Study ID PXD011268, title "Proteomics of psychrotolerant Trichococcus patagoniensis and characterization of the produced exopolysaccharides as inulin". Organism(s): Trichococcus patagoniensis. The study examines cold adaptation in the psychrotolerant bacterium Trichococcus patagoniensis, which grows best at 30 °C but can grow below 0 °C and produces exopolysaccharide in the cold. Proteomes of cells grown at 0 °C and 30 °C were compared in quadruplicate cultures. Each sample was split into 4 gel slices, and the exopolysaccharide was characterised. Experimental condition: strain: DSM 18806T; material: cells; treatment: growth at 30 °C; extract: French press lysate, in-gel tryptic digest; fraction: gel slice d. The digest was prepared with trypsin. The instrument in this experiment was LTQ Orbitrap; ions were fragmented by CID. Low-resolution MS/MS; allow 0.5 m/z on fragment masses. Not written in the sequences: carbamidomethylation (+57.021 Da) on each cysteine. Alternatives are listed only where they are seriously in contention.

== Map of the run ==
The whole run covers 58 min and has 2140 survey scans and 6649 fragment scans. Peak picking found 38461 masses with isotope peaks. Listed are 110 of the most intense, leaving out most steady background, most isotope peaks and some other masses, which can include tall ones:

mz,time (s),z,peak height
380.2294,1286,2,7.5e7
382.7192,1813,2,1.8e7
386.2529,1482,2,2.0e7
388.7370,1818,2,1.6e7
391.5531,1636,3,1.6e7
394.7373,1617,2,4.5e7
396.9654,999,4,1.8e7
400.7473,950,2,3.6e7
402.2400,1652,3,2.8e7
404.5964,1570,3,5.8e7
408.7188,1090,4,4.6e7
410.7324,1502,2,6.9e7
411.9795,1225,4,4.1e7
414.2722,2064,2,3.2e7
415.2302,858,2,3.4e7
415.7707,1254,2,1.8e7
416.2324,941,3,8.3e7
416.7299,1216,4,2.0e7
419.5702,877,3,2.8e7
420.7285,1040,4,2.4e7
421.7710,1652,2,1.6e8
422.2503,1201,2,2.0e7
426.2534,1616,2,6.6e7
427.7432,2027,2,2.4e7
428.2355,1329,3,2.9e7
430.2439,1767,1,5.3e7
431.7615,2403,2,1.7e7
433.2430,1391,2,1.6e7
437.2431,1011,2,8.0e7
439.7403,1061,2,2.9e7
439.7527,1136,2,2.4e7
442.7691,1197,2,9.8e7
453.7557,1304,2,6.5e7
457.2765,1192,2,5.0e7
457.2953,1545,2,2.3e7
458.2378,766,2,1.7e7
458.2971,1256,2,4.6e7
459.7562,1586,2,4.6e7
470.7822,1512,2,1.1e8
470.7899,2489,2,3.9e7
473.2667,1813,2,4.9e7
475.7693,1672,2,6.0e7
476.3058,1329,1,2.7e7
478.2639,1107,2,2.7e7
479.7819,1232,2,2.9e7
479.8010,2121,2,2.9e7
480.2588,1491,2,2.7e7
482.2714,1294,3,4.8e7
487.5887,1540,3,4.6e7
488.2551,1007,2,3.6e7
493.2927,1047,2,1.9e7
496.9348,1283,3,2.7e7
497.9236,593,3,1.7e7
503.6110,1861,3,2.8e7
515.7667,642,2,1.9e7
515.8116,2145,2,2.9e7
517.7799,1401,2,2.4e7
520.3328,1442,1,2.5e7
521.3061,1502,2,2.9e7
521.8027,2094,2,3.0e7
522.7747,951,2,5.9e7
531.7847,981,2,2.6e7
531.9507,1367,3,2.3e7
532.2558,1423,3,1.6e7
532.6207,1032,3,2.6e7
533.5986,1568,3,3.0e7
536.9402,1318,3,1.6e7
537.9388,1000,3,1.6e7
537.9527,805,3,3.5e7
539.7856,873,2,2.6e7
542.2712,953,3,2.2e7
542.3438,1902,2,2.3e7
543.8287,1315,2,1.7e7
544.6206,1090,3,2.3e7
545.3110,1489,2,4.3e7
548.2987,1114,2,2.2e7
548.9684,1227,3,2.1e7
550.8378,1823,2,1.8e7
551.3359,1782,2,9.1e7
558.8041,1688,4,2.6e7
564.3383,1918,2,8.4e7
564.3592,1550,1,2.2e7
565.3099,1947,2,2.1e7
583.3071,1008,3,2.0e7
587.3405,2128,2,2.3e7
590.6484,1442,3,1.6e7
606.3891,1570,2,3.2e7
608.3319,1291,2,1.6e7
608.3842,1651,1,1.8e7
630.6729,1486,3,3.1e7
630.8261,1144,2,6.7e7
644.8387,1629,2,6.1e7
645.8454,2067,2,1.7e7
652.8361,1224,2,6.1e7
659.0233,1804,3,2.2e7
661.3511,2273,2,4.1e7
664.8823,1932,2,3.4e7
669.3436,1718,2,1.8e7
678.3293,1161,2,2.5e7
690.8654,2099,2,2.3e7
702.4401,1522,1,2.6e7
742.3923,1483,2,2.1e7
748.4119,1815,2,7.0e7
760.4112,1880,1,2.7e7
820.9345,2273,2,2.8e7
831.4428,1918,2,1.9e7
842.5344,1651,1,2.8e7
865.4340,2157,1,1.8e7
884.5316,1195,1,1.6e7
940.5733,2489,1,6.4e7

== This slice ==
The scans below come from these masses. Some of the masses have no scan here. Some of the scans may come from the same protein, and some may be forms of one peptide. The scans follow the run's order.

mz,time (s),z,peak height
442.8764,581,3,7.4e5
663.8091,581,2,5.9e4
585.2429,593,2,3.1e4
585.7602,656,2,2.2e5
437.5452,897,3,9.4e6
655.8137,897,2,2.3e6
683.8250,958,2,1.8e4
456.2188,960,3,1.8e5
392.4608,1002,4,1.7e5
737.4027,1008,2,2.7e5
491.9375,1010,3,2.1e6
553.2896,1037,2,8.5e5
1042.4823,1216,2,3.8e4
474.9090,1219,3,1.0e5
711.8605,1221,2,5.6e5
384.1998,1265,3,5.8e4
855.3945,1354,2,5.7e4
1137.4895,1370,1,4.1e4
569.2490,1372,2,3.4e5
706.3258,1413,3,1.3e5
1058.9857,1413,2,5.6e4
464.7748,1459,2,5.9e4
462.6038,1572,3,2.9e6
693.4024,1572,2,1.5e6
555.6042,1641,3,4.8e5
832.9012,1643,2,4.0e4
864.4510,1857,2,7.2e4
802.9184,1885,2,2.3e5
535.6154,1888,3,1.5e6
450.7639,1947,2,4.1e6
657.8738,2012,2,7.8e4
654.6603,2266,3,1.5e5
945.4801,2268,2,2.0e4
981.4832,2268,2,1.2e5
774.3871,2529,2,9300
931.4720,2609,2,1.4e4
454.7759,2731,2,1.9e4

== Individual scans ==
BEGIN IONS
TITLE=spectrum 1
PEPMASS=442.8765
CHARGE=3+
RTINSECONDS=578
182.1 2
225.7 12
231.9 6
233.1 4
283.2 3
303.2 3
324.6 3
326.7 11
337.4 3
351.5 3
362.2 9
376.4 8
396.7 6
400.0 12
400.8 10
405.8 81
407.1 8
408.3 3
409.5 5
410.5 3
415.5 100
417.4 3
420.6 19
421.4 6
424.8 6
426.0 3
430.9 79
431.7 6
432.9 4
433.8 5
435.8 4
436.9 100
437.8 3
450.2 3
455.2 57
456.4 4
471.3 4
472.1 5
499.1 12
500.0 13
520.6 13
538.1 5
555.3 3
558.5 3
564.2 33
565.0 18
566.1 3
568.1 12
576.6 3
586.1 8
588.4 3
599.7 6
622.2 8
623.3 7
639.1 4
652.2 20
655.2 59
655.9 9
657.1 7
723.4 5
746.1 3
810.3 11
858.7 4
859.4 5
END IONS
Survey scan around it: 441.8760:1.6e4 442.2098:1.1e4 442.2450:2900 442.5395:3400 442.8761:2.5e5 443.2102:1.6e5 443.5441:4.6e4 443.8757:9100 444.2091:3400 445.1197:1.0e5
Possible sequences: {"QASMVSASDM[Oxidation]KR": "secure, 99%"}
Identified fragments: parent-H2O³⁺ = 436.9 | y7²⁺ = 405.8 | y8²⁺ = 455.2 | y10²⁺ = 564.2 | y5 = 652.2 | b5-NH3 = 500.0 | y9²⁺ = 520.6 | y3²⁺ = 225.7 | b4-H2O or y11³⁺ = 400.0 | b5-H2O = 499.1 | b11-NH3²⁺ or b11-H2O²⁺ = 568.1 | y7 = 810.3 | y5²⁺ = 326.7 | y6²⁺ = 362.2 | y11²⁺ = 599.7 | y3 = 450.2 | y2 = 303.2

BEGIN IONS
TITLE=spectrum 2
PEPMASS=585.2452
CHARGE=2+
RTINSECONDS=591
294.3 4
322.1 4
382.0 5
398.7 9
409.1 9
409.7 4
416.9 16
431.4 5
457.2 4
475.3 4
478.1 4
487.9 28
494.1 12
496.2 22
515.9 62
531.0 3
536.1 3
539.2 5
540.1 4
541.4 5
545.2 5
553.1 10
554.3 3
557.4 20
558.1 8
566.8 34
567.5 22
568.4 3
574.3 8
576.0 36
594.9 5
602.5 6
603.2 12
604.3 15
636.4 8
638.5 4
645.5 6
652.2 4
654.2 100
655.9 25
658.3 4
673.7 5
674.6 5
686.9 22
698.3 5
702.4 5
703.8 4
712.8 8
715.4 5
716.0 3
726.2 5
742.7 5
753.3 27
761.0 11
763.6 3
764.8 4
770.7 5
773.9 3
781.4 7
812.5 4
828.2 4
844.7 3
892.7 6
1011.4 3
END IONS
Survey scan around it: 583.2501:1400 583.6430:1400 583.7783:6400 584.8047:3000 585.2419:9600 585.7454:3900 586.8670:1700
Possible sequences: {"[Gln->pyro-Glu]-QASM[Oxidation]VSASDM[Oxidation]K": "secure, 99%"}
Identified fragments: y6 = 654.2 | b5 = 515.9 | parent-H2O²⁺ = 576.0 | y5 = 566.8 | y7 = 753.3 | y4 = 496.2 | b4 = 416.9 | y9²⁺ = 494.1 | b6 = 603.2 | b8 = 761.0 | y3 = 409.1 | y4-H2O = 478.1

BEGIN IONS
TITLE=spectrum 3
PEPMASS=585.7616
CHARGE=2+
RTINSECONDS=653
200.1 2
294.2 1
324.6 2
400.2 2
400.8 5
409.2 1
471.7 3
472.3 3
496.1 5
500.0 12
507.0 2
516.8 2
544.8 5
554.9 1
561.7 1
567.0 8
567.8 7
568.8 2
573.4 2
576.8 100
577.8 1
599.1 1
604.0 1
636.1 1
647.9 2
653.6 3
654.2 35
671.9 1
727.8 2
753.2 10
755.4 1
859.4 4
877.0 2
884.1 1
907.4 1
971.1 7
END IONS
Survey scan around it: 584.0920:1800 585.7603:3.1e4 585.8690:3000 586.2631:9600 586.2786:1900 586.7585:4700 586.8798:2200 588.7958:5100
Compared with scan 2, the neutral mass is about 1.03 Da heavier. Recurring here: that scan's y4, y5, y6 and y7.
Possible sequences: {"QASMVSASDM[Oxidation]K": "secure, 99%"}
Identified fragments: parent-H2O²⁺ = 576.8 | y6 = 654.2 | b5-NH3 = 500.0 | y7 = 753.2 | y5 = 567.0 | y9 = 971.1 | y4 = 496.1 | b4-NH3 = 400.8 | b9-H2O = 859.4 | b9 = 877.0 | b4-H2O = 400.2

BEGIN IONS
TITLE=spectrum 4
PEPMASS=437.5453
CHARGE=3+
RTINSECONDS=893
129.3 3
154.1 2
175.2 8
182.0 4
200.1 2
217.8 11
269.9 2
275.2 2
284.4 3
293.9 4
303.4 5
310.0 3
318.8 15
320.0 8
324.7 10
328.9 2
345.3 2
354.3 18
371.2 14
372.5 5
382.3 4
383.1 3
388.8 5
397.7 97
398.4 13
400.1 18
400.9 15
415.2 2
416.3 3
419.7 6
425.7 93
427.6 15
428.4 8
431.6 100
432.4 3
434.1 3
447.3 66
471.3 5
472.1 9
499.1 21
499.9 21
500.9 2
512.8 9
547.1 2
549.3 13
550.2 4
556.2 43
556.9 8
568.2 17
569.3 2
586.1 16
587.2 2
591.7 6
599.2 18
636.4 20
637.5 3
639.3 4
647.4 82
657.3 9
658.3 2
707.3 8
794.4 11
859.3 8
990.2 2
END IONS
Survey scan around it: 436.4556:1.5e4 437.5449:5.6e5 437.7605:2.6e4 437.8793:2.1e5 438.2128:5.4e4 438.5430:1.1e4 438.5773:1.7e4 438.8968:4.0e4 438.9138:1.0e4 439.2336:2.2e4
Against scan 1, this peptide measures about 15.99 Da lighter. Moved by the same mass, divided by the ion's charge: that scan's y3²⁺ to 217.8, y5 to 636.4, y5²⁺ to 318.8, y6²⁺ to 354.3, y7 to 794.4.
Possible sequences: {"QASMVSASDMKR": "secure, 99%"}
Identified fragments: parent-H2O³⁺ = 431.6 | y7²⁺ = 397.7 | y8²⁺ = 447.3 | y10²⁺ = 556.2 | y5 = 636.4 | y6²⁺ = 354.3 | b4-H2O = 400.1 | y5²⁺ = 318.8 | y10³⁺ = 371.2 | y4 = 549.3 | y7 = 794.4 | y3²⁺ = 217.8 | b7-H2O = 657.3 | y9²⁺ = 512.8 | y1 = 175.2 | y6 = 707.3 | y4 iso1 = 550.2 | y5 iso1 = 637.5 | y3-H2O = 416.3 | b2 = 200.1 | y4²⁺ = 275.2 | b7-H2O iso1 = 658.3

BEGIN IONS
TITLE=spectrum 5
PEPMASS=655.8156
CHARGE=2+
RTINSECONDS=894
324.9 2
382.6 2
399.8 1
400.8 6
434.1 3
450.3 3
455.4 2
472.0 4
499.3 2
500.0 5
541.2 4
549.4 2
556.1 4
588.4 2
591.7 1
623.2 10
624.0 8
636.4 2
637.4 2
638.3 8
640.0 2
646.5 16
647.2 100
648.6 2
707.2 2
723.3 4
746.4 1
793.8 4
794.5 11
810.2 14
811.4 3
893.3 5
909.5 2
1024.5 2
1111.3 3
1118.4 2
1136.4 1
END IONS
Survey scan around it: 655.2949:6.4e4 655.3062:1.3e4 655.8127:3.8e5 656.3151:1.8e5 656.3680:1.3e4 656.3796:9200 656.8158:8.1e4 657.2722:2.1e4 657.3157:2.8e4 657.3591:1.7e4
The same neutral mass as scan 4, in a different charge state and at about the same time. The peaks in common include that scan's y5, y6, y7 and y10²⁺.
Possible sequences: {"QASMVSASDMKR": "secure, 99%"}
Identified fragments: parent-H2O²⁺ = 646.5 | y7 = 794.5 | b5-NH3 = 500.0 | y8 = 893.3 | y10²⁺ = 556.1 | y10 = 1111.3 | y3 = 434.1 | y6 = 707.2 | y5 = 636.4 | b11-H2O = 1118.4 | b11 = 1136.4

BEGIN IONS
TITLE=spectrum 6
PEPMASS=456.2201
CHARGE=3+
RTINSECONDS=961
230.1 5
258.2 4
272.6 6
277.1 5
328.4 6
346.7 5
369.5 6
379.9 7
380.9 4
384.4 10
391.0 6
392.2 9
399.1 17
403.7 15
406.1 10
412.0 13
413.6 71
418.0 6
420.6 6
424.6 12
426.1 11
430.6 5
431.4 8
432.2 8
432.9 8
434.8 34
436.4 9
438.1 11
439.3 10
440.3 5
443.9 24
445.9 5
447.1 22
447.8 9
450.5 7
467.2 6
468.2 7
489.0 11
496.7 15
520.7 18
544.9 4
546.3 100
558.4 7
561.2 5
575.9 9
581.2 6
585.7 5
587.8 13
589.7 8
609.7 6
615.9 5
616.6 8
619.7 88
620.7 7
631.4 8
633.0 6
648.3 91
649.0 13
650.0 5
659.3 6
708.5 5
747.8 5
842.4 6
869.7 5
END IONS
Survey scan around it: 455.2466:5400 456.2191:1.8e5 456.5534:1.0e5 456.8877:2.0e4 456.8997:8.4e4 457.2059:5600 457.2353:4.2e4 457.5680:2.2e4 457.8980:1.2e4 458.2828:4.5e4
Possible sequences: {"AGM[Oxidation]DAVM[Oxidation]DLGRAK": "secure, 99%"}
Identified fragments: y10²⁺ = 546.3 | y12²⁺ = 648.3 | y11²⁺ = 619.7 | y11³⁺ = 413.6 | b8²⁺ = 412.0 | y9²⁺ = 489.0 | y4 = 431.4 | y6 = 659.3 | b4 = 391.0 | b6 = 561.2

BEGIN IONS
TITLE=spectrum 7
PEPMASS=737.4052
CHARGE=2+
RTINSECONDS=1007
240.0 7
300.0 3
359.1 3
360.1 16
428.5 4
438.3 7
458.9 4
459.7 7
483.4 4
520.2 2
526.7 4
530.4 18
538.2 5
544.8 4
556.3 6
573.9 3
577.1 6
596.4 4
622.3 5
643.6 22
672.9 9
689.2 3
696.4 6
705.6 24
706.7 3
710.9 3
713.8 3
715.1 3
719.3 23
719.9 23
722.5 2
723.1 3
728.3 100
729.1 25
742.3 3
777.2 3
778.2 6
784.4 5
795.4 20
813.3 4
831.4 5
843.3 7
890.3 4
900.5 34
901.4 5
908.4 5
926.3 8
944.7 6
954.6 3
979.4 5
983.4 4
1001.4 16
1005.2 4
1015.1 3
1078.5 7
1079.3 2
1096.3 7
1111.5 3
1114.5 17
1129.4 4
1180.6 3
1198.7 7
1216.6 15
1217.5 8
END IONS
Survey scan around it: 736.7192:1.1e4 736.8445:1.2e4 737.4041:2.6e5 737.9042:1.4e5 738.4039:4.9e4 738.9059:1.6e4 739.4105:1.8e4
Possible sequences: {"EKSQTGTVIAVGAGR": "secure, 99%"}
Identified fragments: parent-H2O²⁺ = 728.3 | y10 = 900.5 | y7 = 643.6 | y6 = 530.4 | b11 = 1114.5 | y11 = 1001.4 | y4 = 360.1 | y13 = 1216.6 | y14²⁺ = 672.9 | y13 iso1 = 1217.5 | y13-H2O = 1198.7 | b2-H2O = 240.0 | b9 = 944.7 | b8 = 831.4 | y10 iso1 = 901.4 | y12 = 1129.4 | b8-H2O = 813.3 | y8 = 742.3

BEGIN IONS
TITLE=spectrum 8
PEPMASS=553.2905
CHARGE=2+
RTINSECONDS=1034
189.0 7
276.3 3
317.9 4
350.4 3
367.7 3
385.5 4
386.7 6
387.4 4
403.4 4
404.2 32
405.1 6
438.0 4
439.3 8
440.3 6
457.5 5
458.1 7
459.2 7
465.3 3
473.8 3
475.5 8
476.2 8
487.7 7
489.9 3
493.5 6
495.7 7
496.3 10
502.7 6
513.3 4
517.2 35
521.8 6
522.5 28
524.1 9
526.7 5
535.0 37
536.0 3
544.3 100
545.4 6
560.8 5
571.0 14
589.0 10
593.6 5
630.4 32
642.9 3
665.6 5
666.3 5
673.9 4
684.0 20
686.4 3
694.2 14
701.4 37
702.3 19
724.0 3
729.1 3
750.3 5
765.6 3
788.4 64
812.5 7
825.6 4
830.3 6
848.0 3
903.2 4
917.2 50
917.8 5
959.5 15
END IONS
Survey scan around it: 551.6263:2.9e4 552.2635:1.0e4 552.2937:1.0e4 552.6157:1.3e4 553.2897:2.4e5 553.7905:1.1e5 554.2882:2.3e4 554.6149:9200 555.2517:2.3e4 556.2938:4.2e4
Possible sequences: {"TSESALIQEK": "secure, 99%"}
Identified fragments: parent-H2O²⁺ = 544.3 | y7 = 788.4 | y6 = 701.4 | y4 = 517.2 | y3 = 404.2 | y5 = 630.4 | b9 = 959.5 | b5 = 476.2 | b2 = 189.0 | b5-H2O = 458.1 | y9²⁺ = 502.7 | b8 = 830.3

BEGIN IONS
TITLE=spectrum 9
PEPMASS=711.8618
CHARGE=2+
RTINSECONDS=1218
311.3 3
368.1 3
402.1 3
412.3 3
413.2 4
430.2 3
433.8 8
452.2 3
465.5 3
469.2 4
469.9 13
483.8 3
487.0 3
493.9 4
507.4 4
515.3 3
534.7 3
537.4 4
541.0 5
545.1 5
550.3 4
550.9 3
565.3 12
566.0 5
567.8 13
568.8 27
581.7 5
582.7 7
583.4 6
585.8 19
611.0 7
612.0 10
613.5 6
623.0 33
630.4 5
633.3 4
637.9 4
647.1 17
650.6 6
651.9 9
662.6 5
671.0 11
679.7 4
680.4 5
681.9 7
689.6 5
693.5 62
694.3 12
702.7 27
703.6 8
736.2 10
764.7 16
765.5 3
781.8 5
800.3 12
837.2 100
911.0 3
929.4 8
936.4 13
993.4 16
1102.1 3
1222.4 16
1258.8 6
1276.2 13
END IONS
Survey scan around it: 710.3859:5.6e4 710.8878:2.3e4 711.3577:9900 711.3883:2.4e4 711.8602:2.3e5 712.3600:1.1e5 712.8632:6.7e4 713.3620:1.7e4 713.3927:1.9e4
Possible sequences: {"VTDNGVTIEM[Oxidation]TVK": "secure, 99%"}
Identified fragments: y7 = 837.2 | y5 = 623.0 | parent-H2O²⁺ = 702.7 | y11 = 1222.4 | y9 = 993.4 | b12 = 1276.2 | b5-NH3 = 469.9 | y8 = 936.4 | b8 = 800.3 | y11²⁺ = 612.0 | y6 = 736.2 | b9 = 929.4 | y4 = 493.9 | b4-NH3 = 413.2 | a4 = 402.1 | b4 = 430.2 | b5 = 487.0

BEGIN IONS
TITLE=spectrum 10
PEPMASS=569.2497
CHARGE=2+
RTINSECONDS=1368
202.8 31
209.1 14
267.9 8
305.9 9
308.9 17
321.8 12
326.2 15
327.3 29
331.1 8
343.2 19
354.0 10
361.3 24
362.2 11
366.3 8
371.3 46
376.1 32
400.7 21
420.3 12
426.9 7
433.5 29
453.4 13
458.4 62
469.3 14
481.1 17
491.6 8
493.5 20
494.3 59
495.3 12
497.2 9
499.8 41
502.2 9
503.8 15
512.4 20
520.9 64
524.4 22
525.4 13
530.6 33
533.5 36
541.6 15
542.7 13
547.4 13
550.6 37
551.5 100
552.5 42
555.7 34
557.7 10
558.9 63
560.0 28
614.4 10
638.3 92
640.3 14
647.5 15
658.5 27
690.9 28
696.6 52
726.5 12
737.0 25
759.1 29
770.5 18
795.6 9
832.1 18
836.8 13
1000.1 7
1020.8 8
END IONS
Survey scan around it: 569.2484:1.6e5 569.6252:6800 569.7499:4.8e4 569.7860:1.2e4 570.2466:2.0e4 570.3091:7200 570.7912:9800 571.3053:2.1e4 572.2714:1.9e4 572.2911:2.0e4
Possible sequences: {"[Gln->pyro-Glu]-QASMVSASDMK": "probable, 85%"}
Identified fragments: y5 = 551.5 | y6 = 638.3 | y5 iso1 = 552.5 | b7 = 658.5 | b7-H2O = 640.3

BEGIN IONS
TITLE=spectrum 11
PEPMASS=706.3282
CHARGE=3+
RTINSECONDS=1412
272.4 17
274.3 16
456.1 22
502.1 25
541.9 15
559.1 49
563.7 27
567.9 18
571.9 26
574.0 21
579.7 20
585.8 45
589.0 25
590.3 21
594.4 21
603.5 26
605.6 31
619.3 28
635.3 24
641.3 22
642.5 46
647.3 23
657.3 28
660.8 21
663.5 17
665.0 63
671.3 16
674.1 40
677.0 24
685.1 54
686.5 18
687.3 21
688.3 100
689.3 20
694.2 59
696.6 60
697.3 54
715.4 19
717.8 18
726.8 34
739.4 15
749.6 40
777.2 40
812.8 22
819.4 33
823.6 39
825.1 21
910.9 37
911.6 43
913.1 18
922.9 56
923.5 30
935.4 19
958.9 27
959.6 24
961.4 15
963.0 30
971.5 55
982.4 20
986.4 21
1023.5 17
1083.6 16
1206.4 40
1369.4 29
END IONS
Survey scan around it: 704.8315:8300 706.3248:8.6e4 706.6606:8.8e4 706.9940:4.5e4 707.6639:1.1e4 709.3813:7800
Possible sequences: {"ATVYETPTNSAAYEESEVR": "secure, 99%"}
Identified fragments: b6 = 665.0 | b13²⁺ = 685.1 | b11-H2O²⁺ = 559.1 | b14²⁺ = 749.6 | b12 = 1206.4 | y14²⁺ = 777.2 | y13²⁺ = 726.8 | b18-H2O²⁺ = 963.0 | y16²⁺ = 923.5 | b13 = 1369.4 | y5 or y11-NH3²⁺ = 619.3 | b12²⁺ = 603.5 | b6-H2O = 647.3 | y7²⁺ = 456.1 | y8 = 982.4 | y13-H2O²⁺ = 717.8 | y18²⁺ = 1023.5

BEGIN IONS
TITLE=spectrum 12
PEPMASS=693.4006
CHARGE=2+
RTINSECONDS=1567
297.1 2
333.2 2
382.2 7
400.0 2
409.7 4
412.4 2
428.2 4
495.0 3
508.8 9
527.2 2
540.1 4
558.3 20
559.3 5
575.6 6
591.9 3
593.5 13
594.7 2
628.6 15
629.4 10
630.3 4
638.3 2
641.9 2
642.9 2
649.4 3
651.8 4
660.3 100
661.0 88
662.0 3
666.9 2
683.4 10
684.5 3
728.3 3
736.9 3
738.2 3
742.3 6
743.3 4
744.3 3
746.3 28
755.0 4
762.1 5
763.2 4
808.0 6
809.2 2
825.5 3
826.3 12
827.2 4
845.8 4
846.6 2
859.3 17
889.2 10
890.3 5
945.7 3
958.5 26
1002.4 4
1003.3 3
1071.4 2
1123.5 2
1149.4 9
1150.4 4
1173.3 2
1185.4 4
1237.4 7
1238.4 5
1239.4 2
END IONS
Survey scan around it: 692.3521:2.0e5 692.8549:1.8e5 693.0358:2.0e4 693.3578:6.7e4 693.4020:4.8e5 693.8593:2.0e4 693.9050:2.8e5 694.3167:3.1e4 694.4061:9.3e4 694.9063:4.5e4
Possible sequences: {"SIGGIVLPSSAKEK": "secure, 99%"}
Identified fragments: y7 = 746.3 | y9 = 958.5 | y8 = 859.3 | y12²⁺ = 593.5 | b5 = 428.2 | y6 = 649.4 | y7-H2O = 728.3 | b6 = 527.2 | b4-H2O = 297.1

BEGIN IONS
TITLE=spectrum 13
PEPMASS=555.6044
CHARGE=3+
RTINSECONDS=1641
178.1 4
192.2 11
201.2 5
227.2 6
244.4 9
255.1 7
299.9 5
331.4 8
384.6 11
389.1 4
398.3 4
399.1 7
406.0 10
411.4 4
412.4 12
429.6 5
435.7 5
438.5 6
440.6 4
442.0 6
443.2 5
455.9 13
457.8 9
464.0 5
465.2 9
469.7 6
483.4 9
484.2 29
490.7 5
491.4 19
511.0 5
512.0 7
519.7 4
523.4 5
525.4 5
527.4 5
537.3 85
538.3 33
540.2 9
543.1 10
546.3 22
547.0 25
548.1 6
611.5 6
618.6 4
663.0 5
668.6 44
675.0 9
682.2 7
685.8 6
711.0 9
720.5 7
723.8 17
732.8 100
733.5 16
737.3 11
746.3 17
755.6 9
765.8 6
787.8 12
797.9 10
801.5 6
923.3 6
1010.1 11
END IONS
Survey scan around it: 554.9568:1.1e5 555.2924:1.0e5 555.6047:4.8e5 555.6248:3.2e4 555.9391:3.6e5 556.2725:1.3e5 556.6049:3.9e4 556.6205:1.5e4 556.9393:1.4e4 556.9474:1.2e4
Possible sequences: {"AEEIEIMDAQTMKR": "secure, 98%"}
Identified fragments: y12²⁺ = 732.8 | y11²⁺ = 668.6 | b13²⁺ = 746.3 | y13²⁺ = 797.9 | b2 = 201.2 | y8²⁺ = 490.7

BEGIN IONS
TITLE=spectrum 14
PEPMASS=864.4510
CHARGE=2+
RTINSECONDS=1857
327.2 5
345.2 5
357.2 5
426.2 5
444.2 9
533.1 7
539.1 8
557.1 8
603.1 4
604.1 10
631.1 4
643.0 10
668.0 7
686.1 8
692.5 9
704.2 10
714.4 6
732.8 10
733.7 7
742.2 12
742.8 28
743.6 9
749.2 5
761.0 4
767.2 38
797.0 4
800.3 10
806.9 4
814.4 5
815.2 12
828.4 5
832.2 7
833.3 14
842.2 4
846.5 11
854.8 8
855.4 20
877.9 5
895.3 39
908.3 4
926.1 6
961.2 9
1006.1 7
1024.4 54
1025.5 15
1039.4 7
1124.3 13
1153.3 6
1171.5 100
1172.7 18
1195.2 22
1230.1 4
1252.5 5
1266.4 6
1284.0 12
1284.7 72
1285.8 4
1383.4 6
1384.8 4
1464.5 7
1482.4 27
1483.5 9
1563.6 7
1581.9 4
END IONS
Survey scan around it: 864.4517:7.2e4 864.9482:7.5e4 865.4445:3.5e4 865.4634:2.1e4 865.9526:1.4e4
Possible sequences: {"AGDTVLFEKYAGTEVK": "secure, 99%"}
Identified fragments: y10 = 1171.5 | y11 = 1284.7 | y9 = 1024.4 | y8 = 895.3 | y7 = 767.2 | y13²⁺ = 742.8 | b14 = 1482.4 | b11 = 1195.2 | parent-H2O²⁺ = 855.4 | y10 iso1 = 1172.7 | y9 iso1 = 1025.5 | b8 = 833.3 | b10 = 1124.3 | b8-H2O = 815.2 | y11²⁺ = 643.0 | y14²⁺ = 800.3 | b7 = 704.2 | y6 = 604.1 | b14 iso1 = 1483.5 | b9 = 961.2 | b5 = 444.2 | y12²⁺ = 692.5 | b6 = 557.1 | b7-H2O = 686.1 | b6-H2O = 539.1 | y5 = 533.1 | b14-H2O = 1464.5 | b15-H2O = 1563.6 | y11-H2O = 1266.4 | y12 = 1383.4 | y10-H2O = 1153.3 | b5-H2O = 426.2 | b4 = 345.2 | b12 = 1252.5 | y7-H2O = 749.2 | y11 iso1 = 1285.8

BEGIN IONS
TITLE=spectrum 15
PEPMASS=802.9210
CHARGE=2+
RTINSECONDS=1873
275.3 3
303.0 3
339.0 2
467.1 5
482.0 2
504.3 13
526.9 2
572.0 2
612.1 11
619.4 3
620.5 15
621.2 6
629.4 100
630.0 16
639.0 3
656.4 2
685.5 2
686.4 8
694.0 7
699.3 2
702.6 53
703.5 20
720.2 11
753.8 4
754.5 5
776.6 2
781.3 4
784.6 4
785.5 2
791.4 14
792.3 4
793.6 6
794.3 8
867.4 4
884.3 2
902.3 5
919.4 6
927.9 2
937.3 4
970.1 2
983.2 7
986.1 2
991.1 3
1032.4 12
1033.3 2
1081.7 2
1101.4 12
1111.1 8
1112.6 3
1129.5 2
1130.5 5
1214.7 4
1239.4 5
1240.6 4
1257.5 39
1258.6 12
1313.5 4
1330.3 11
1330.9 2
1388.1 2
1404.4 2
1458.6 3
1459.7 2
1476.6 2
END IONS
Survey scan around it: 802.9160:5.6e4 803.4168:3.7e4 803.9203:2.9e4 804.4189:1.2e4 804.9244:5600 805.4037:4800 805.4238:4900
Possible sequences: {"SLFPQLQATDNDKK": "secure, 99%"}
Identified fragments: y11²⁺ = 629.4 | y12²⁺ = 702.6 | y11 = 1257.5 | y11-H2O²⁺ = 620.5 | y7 = 791.4 | y4 = 504.3 | y9 = 1032.4 | b10 = 1101.4 | y11 iso1 = 1258.6 | y6 = 720.2 | b12 = 1330.3 | b6 = 686.4 | y8 = 919.4 | y11-H2O = 1239.4 | y8-NH3 = 902.3 | b12-NH3 = 1313.5 | y11-NH3 = 1240.6 | b8-H2O = 867.4 | y7 iso1 = 792.3 | y5 = 619.4 | b13 = 1458.6 | b13 iso1 = 1459.7 | y9 iso1 = 1033.3

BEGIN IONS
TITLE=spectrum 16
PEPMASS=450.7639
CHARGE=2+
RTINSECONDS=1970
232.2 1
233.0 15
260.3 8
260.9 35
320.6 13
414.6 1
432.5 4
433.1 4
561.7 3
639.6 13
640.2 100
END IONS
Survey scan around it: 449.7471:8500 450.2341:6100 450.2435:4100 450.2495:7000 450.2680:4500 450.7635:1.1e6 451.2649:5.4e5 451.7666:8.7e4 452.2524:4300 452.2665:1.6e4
Possible sequences: {"LFPDLAPK": "uncertain, 60%"}
Identified fragments: y6 = 640.2 | b2 = 260.9 | a2 = 233.0 | y6²⁺ = 320.6

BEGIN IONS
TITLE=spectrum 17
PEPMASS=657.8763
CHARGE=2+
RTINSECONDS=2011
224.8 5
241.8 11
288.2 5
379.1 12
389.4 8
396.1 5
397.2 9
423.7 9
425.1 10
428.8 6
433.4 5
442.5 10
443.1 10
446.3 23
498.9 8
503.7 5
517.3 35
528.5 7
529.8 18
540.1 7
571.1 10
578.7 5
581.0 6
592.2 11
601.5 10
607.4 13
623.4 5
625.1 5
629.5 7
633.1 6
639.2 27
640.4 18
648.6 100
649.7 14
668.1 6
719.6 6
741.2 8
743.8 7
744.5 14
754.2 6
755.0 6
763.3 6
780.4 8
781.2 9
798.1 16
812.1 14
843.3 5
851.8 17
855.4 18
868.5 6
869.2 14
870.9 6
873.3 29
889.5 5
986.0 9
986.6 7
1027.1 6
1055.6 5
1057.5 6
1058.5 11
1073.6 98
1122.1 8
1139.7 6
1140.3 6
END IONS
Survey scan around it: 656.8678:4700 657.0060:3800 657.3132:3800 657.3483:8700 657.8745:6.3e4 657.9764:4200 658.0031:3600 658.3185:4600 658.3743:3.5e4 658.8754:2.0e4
Possible sequences: {"IQSLENIAGTIR": "secure, 99%"}
Identified fragments: parent-H2O²⁺ = 648.6 | y10 = 1073.6 | y5 = 517.3 | y8 = 873.3 | y4 = 446.3 | y8-H2O = 855.4 | y7 = 744.5 | b8 = 869.2 | b5 = 571.1 | b4-NH3 = 425.1 | y11²⁺ = 601.5 | b7-NH3 = 781.2 | b7-H2O = 780.4 | y3 = 389.4 | y9 = 986.6 | b6-NH3 = 668.1 | y10-H2O = 1055.6 | y2 = 288.2

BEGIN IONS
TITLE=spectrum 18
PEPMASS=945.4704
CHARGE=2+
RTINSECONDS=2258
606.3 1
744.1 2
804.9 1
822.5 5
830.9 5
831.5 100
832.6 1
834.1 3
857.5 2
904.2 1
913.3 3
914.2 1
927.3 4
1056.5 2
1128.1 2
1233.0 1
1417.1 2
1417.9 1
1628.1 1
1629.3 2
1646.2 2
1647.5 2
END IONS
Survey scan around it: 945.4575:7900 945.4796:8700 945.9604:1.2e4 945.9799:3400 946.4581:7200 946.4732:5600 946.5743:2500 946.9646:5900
Possible sequences: {"EVPM[Oxidation]TM[Oxidation]LAQLEAGGWPK": "probable, 90%"}
Identified fragments: y15²⁺ = 831.5 | y15-H2O²⁺ = 822.5 | b7 = 834.1 | y10 = 1056.5 | y8 = 857.5 | y7 = 744.1

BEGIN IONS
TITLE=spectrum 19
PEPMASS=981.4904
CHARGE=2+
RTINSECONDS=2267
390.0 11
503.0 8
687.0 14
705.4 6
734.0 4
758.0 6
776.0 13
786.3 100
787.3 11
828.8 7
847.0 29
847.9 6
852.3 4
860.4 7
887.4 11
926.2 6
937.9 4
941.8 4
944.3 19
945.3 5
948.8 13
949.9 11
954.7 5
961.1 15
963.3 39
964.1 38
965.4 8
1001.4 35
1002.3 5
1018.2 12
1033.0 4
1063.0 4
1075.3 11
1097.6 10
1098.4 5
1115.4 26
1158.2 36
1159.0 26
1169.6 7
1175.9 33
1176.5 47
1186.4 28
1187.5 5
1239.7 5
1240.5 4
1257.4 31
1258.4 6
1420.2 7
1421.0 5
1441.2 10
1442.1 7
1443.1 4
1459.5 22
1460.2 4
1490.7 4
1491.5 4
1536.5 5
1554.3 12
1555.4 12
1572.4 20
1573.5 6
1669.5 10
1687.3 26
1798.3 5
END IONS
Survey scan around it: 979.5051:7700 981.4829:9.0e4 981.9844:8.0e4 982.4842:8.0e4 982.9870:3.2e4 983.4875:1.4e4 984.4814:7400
Possible sequences: {"EIIDAYAANGGTPWLDQK": "secure, 99%"}
Identified fragments: y6 = 786.3 | b12 = 1176.5 | b12-H2O = 1158.2 | y9 = 1001.4 | y12 = 1257.4 | b8 = 847.0 | y11 = 1186.4 | y10 = 1115.4 | b12-H2O iso1 = 1159.0 | b14 = 1459.5 | b15 = 1572.4 | y8 = 944.3 | b9 = 961.1 | b6-H2O = 687.0 | b7 = 776.0 | b10 = 1018.2 | y6 iso1 = 787.3 | y7 = 887.4 | y3 = 390.0 | b11 = 1075.3 | b16-H2O = 1669.5 | y4 = 503.0 | y16²⁺ = 860.4 | b15 iso1 = 1573.5 | b7-H2O = 758.0 | y8-H2O = 926.2 | y12 iso1 = 1258.4 | b8 iso1 = 847.9 | b6 = 705.4 | y8 iso1 = 945.3 | y11 iso1 = 1187.5 | y9 iso1 = 1002.3 | y14 = 1491.5 | y12-NH3 = 1240.5

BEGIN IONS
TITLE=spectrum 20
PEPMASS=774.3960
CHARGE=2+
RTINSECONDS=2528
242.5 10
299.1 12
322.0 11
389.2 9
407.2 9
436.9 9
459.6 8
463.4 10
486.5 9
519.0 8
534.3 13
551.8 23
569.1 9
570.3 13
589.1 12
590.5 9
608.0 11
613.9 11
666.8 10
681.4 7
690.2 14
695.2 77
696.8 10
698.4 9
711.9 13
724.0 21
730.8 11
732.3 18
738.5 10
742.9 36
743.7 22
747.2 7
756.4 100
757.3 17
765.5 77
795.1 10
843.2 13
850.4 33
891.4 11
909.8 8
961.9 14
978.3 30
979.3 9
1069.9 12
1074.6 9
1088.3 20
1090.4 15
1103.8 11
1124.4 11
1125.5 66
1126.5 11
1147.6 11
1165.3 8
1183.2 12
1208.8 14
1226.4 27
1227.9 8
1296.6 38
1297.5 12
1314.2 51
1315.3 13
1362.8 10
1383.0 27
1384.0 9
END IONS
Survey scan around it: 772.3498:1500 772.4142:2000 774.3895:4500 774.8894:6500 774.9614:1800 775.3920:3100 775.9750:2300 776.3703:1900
Possible sequences: {"GTYTFQNFELLSK": "secure, 99%"}
Identified fragments: parent-H2O²⁺ = 765.5 | y11²⁺ = 695.2 | y9 = 1125.5 | y7 = 850.4 | y8 = 978.3 | y10 = 1226.4 | b9 = 1088.3 | b5 = 570.3 | b10-H2O = 1183.2 | y5 = 589.1 | y9 iso1 = 1126.5 | y10²⁺ = 613.9 | b3 = 322.0 | b7-NH3 = 795.1 | y8 iso1 = 979.3

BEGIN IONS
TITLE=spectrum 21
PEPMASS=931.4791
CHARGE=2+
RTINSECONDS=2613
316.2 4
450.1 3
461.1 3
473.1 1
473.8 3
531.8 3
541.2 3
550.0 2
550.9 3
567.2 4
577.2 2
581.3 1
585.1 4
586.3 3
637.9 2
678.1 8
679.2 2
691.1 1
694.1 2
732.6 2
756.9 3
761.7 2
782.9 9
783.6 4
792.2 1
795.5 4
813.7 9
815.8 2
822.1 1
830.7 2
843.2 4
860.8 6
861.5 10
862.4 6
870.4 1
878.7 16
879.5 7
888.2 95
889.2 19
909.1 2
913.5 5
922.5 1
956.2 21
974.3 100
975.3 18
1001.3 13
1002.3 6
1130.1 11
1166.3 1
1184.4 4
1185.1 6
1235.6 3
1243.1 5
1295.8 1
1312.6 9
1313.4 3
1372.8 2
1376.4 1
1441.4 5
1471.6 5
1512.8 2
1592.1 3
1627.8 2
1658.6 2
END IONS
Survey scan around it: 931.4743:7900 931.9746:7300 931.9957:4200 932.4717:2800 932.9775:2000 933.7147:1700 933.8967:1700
Possible sequences: {"EFLTKIELPIQEADES": "secure, 99%"}
Identified fragments: b8 = 974.3 | y8 = 888.2 | b8-H2O = 956.2 | y8 iso1 = 889.2 | b8 iso1 = 975.3 | b15²⁺ = 878.7 | y9 = 1001.3 | y10 = 1130.1 | b7 = 861.5 | b11 = 1312.6 | y6 = 678.1 | y9 iso1 = 1002.3 | b7 iso1 = 862.4 | b10 = 1184.4 | b7-H2O = 843.2 | b13²⁺ = 756.9 | b14 = 1627.8 | b13 = 1512.8 | y6 iso1 = 679.2 | b4-H2O = 473.1

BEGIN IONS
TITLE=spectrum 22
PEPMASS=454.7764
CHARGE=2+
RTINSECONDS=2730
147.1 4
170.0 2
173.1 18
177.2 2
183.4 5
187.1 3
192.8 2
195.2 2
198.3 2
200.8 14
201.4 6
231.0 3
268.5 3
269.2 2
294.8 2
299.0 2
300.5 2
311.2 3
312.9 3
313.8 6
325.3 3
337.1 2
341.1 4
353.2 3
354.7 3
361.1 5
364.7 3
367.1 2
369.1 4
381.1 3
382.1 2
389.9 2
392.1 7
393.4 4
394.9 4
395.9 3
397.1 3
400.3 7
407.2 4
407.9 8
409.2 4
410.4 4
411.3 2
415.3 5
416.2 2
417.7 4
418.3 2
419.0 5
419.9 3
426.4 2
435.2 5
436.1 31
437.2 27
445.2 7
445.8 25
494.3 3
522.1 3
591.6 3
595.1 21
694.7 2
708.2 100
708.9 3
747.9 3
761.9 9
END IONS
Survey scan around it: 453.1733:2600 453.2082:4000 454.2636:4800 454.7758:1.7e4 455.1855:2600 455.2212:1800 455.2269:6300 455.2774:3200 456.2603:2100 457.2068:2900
Possible sequences: {"SLLTSFLK": "secure, 98%"}
Identified fragments: y6 = 708.2 | parent-H2O²⁺ = 445.8 | y5 = 595.1 | a2 = 173.1 | b2 = 200.8 | b4-H2O = 397.1

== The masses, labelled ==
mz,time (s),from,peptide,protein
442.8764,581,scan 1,QASMVSASDM[Oxidation]KR,rpmI
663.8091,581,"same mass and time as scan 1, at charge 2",QASMVSASDM[Oxidation]KR,rpmI
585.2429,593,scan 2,[Gln->pyro-Glu]-QASM[Oxidation]VSASDM[Oxidation]K,rpmI
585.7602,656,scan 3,QASMVSASDM[Oxidation]K,rpmI
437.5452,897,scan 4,QASMVSASDMKR,rpmI
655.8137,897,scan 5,QASMVSASDMKR,rpmI
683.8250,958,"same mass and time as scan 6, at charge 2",AGM[Oxidation]DAVM[Oxidation]DLGRAK,pyrR
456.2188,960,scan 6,AGM[Oxidation]DAVM[Oxidation]DLGRAK,pyrR
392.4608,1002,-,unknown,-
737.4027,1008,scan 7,EKSQTGTVIAVGAGR,groES
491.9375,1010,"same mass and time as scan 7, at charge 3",EKSQTGTVIAVGAGR,groES
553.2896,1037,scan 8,TSESALIQEK,Uncharacterized protein DUF4230 (A0A2T5IEH3)
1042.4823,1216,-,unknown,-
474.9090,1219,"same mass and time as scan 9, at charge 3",VTDNGVTIEM[Oxidation]TVK,groES
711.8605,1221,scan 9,VTDNGVTIEM[Oxidation]TVK,groES
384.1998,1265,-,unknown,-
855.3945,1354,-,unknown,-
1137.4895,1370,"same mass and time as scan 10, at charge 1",[Gln->pyro-Glu]-QASMVSASDMK,rpmI
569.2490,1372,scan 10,[Gln->pyro-Glu]-QASMVSASDMK,rpmI
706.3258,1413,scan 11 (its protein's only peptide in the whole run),ATVYETPTNSAAYEESEVR,"6-carboxy-5,6,7,8-tetrahydropterin synthase (A0A2T5IJ18) (rests on one peptide)"
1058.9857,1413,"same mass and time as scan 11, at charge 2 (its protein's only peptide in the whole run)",ATVYETPTNSAAYEESEVR,"6-carboxy-5,6,7,8-tetrahydropterin synthase (A0A2T5IJ18) (rests on one peptide)"
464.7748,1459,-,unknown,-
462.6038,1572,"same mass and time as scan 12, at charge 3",SIGGIVLPSSAKEK,groES
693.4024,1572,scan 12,SIGGIVLPSSAKEK,groES
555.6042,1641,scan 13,AEEIEIMDAQTMKR,pyrR
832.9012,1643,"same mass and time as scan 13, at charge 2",AEEIEIMDAQTMKR,pyrR
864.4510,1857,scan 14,AGDTVLFEKYAGTEVK,groES
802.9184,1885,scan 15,SLFPQLQATDNDKK,Peptidyl-prolyl cis-trans isomerase (A0A2T5IJ42)
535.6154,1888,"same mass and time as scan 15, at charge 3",SLFPQLQATDNDKK,Peptidyl-prolyl cis-trans isomerase (A0A2T5IJ42)
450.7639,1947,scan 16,LFPDLAPK (uncertain),"Peptidyl-prolyl cis-trans isomerase (A0A2T5IJ42), if the peptide is right"
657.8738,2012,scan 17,IQSLENIAGTIR,cas9
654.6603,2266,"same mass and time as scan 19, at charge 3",EIIDAYAANGGTPWLDQK,Peptidyl-prolyl cis-trans isomerase (A0A2T5IJ42)
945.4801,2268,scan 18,EVPM[Oxidation]TM[Oxidation]LAQLEAGGWPK,Peptidyl-prolyl cis-trans isomerase (A0A2T5IJ42)
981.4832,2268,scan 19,EIIDAYAANGGTPWLDQK,Peptidyl-prolyl cis-trans isomerase (A0A2T5IJ42)
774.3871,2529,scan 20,GTYTFQNFELLSK,cas9
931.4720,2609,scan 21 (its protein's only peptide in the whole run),EFLTKIELPIQEADES,Effector-binding domain-containing protein (A0A2T5IM37) (rests on one peptide)
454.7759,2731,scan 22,SLLTSFLK,Uncharacterized protein DUF4230 (A0A2T5IEH3)

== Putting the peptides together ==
- Scans 1, 2, 3, 4, 5 and 10: 2 peptides of Large ribosomal subunit protein bL35 (rpmI, A0A2T5IR04). These scans cover residues 46-57 of its 66 residues.
- Scans 6 and 13: 2 peptides of Bifunctional protein PyrR (pyrR, A0A2T5IL20). These scans cover residues 2-15 and 115-127 of its 179 residues.
- Scans 7, 9, 12 and 14: 4 peptides of Co-chaperonin GroES (groES, A0A2T5I8C8). These scans cover residues 20-75 of its 94 residues.
- Scans 8 and 22: 2 peptides of Uncharacterized protein DUF4230 (C8U37_11810, A0A2T5IEH3). These scans cover residues 39-48 and 184-191 of its 203 residues.
- Scans 15, 18 and 19: 3 peptides of Peptidyl-prolyl cis-trans isomerase (C8U37_112116, A0A2T5IJ42). These scans cover residues 2-15 and 120-154 of its 194 residues. Scan 16 may belong here too.
- Scans 17 and 20: 2 peptides of CRISPR-associated endonuclease Cas9 (cas9, A0A2T5IHJ9). These scans cover residues 278-290 and 629-640 of its 1107 residues.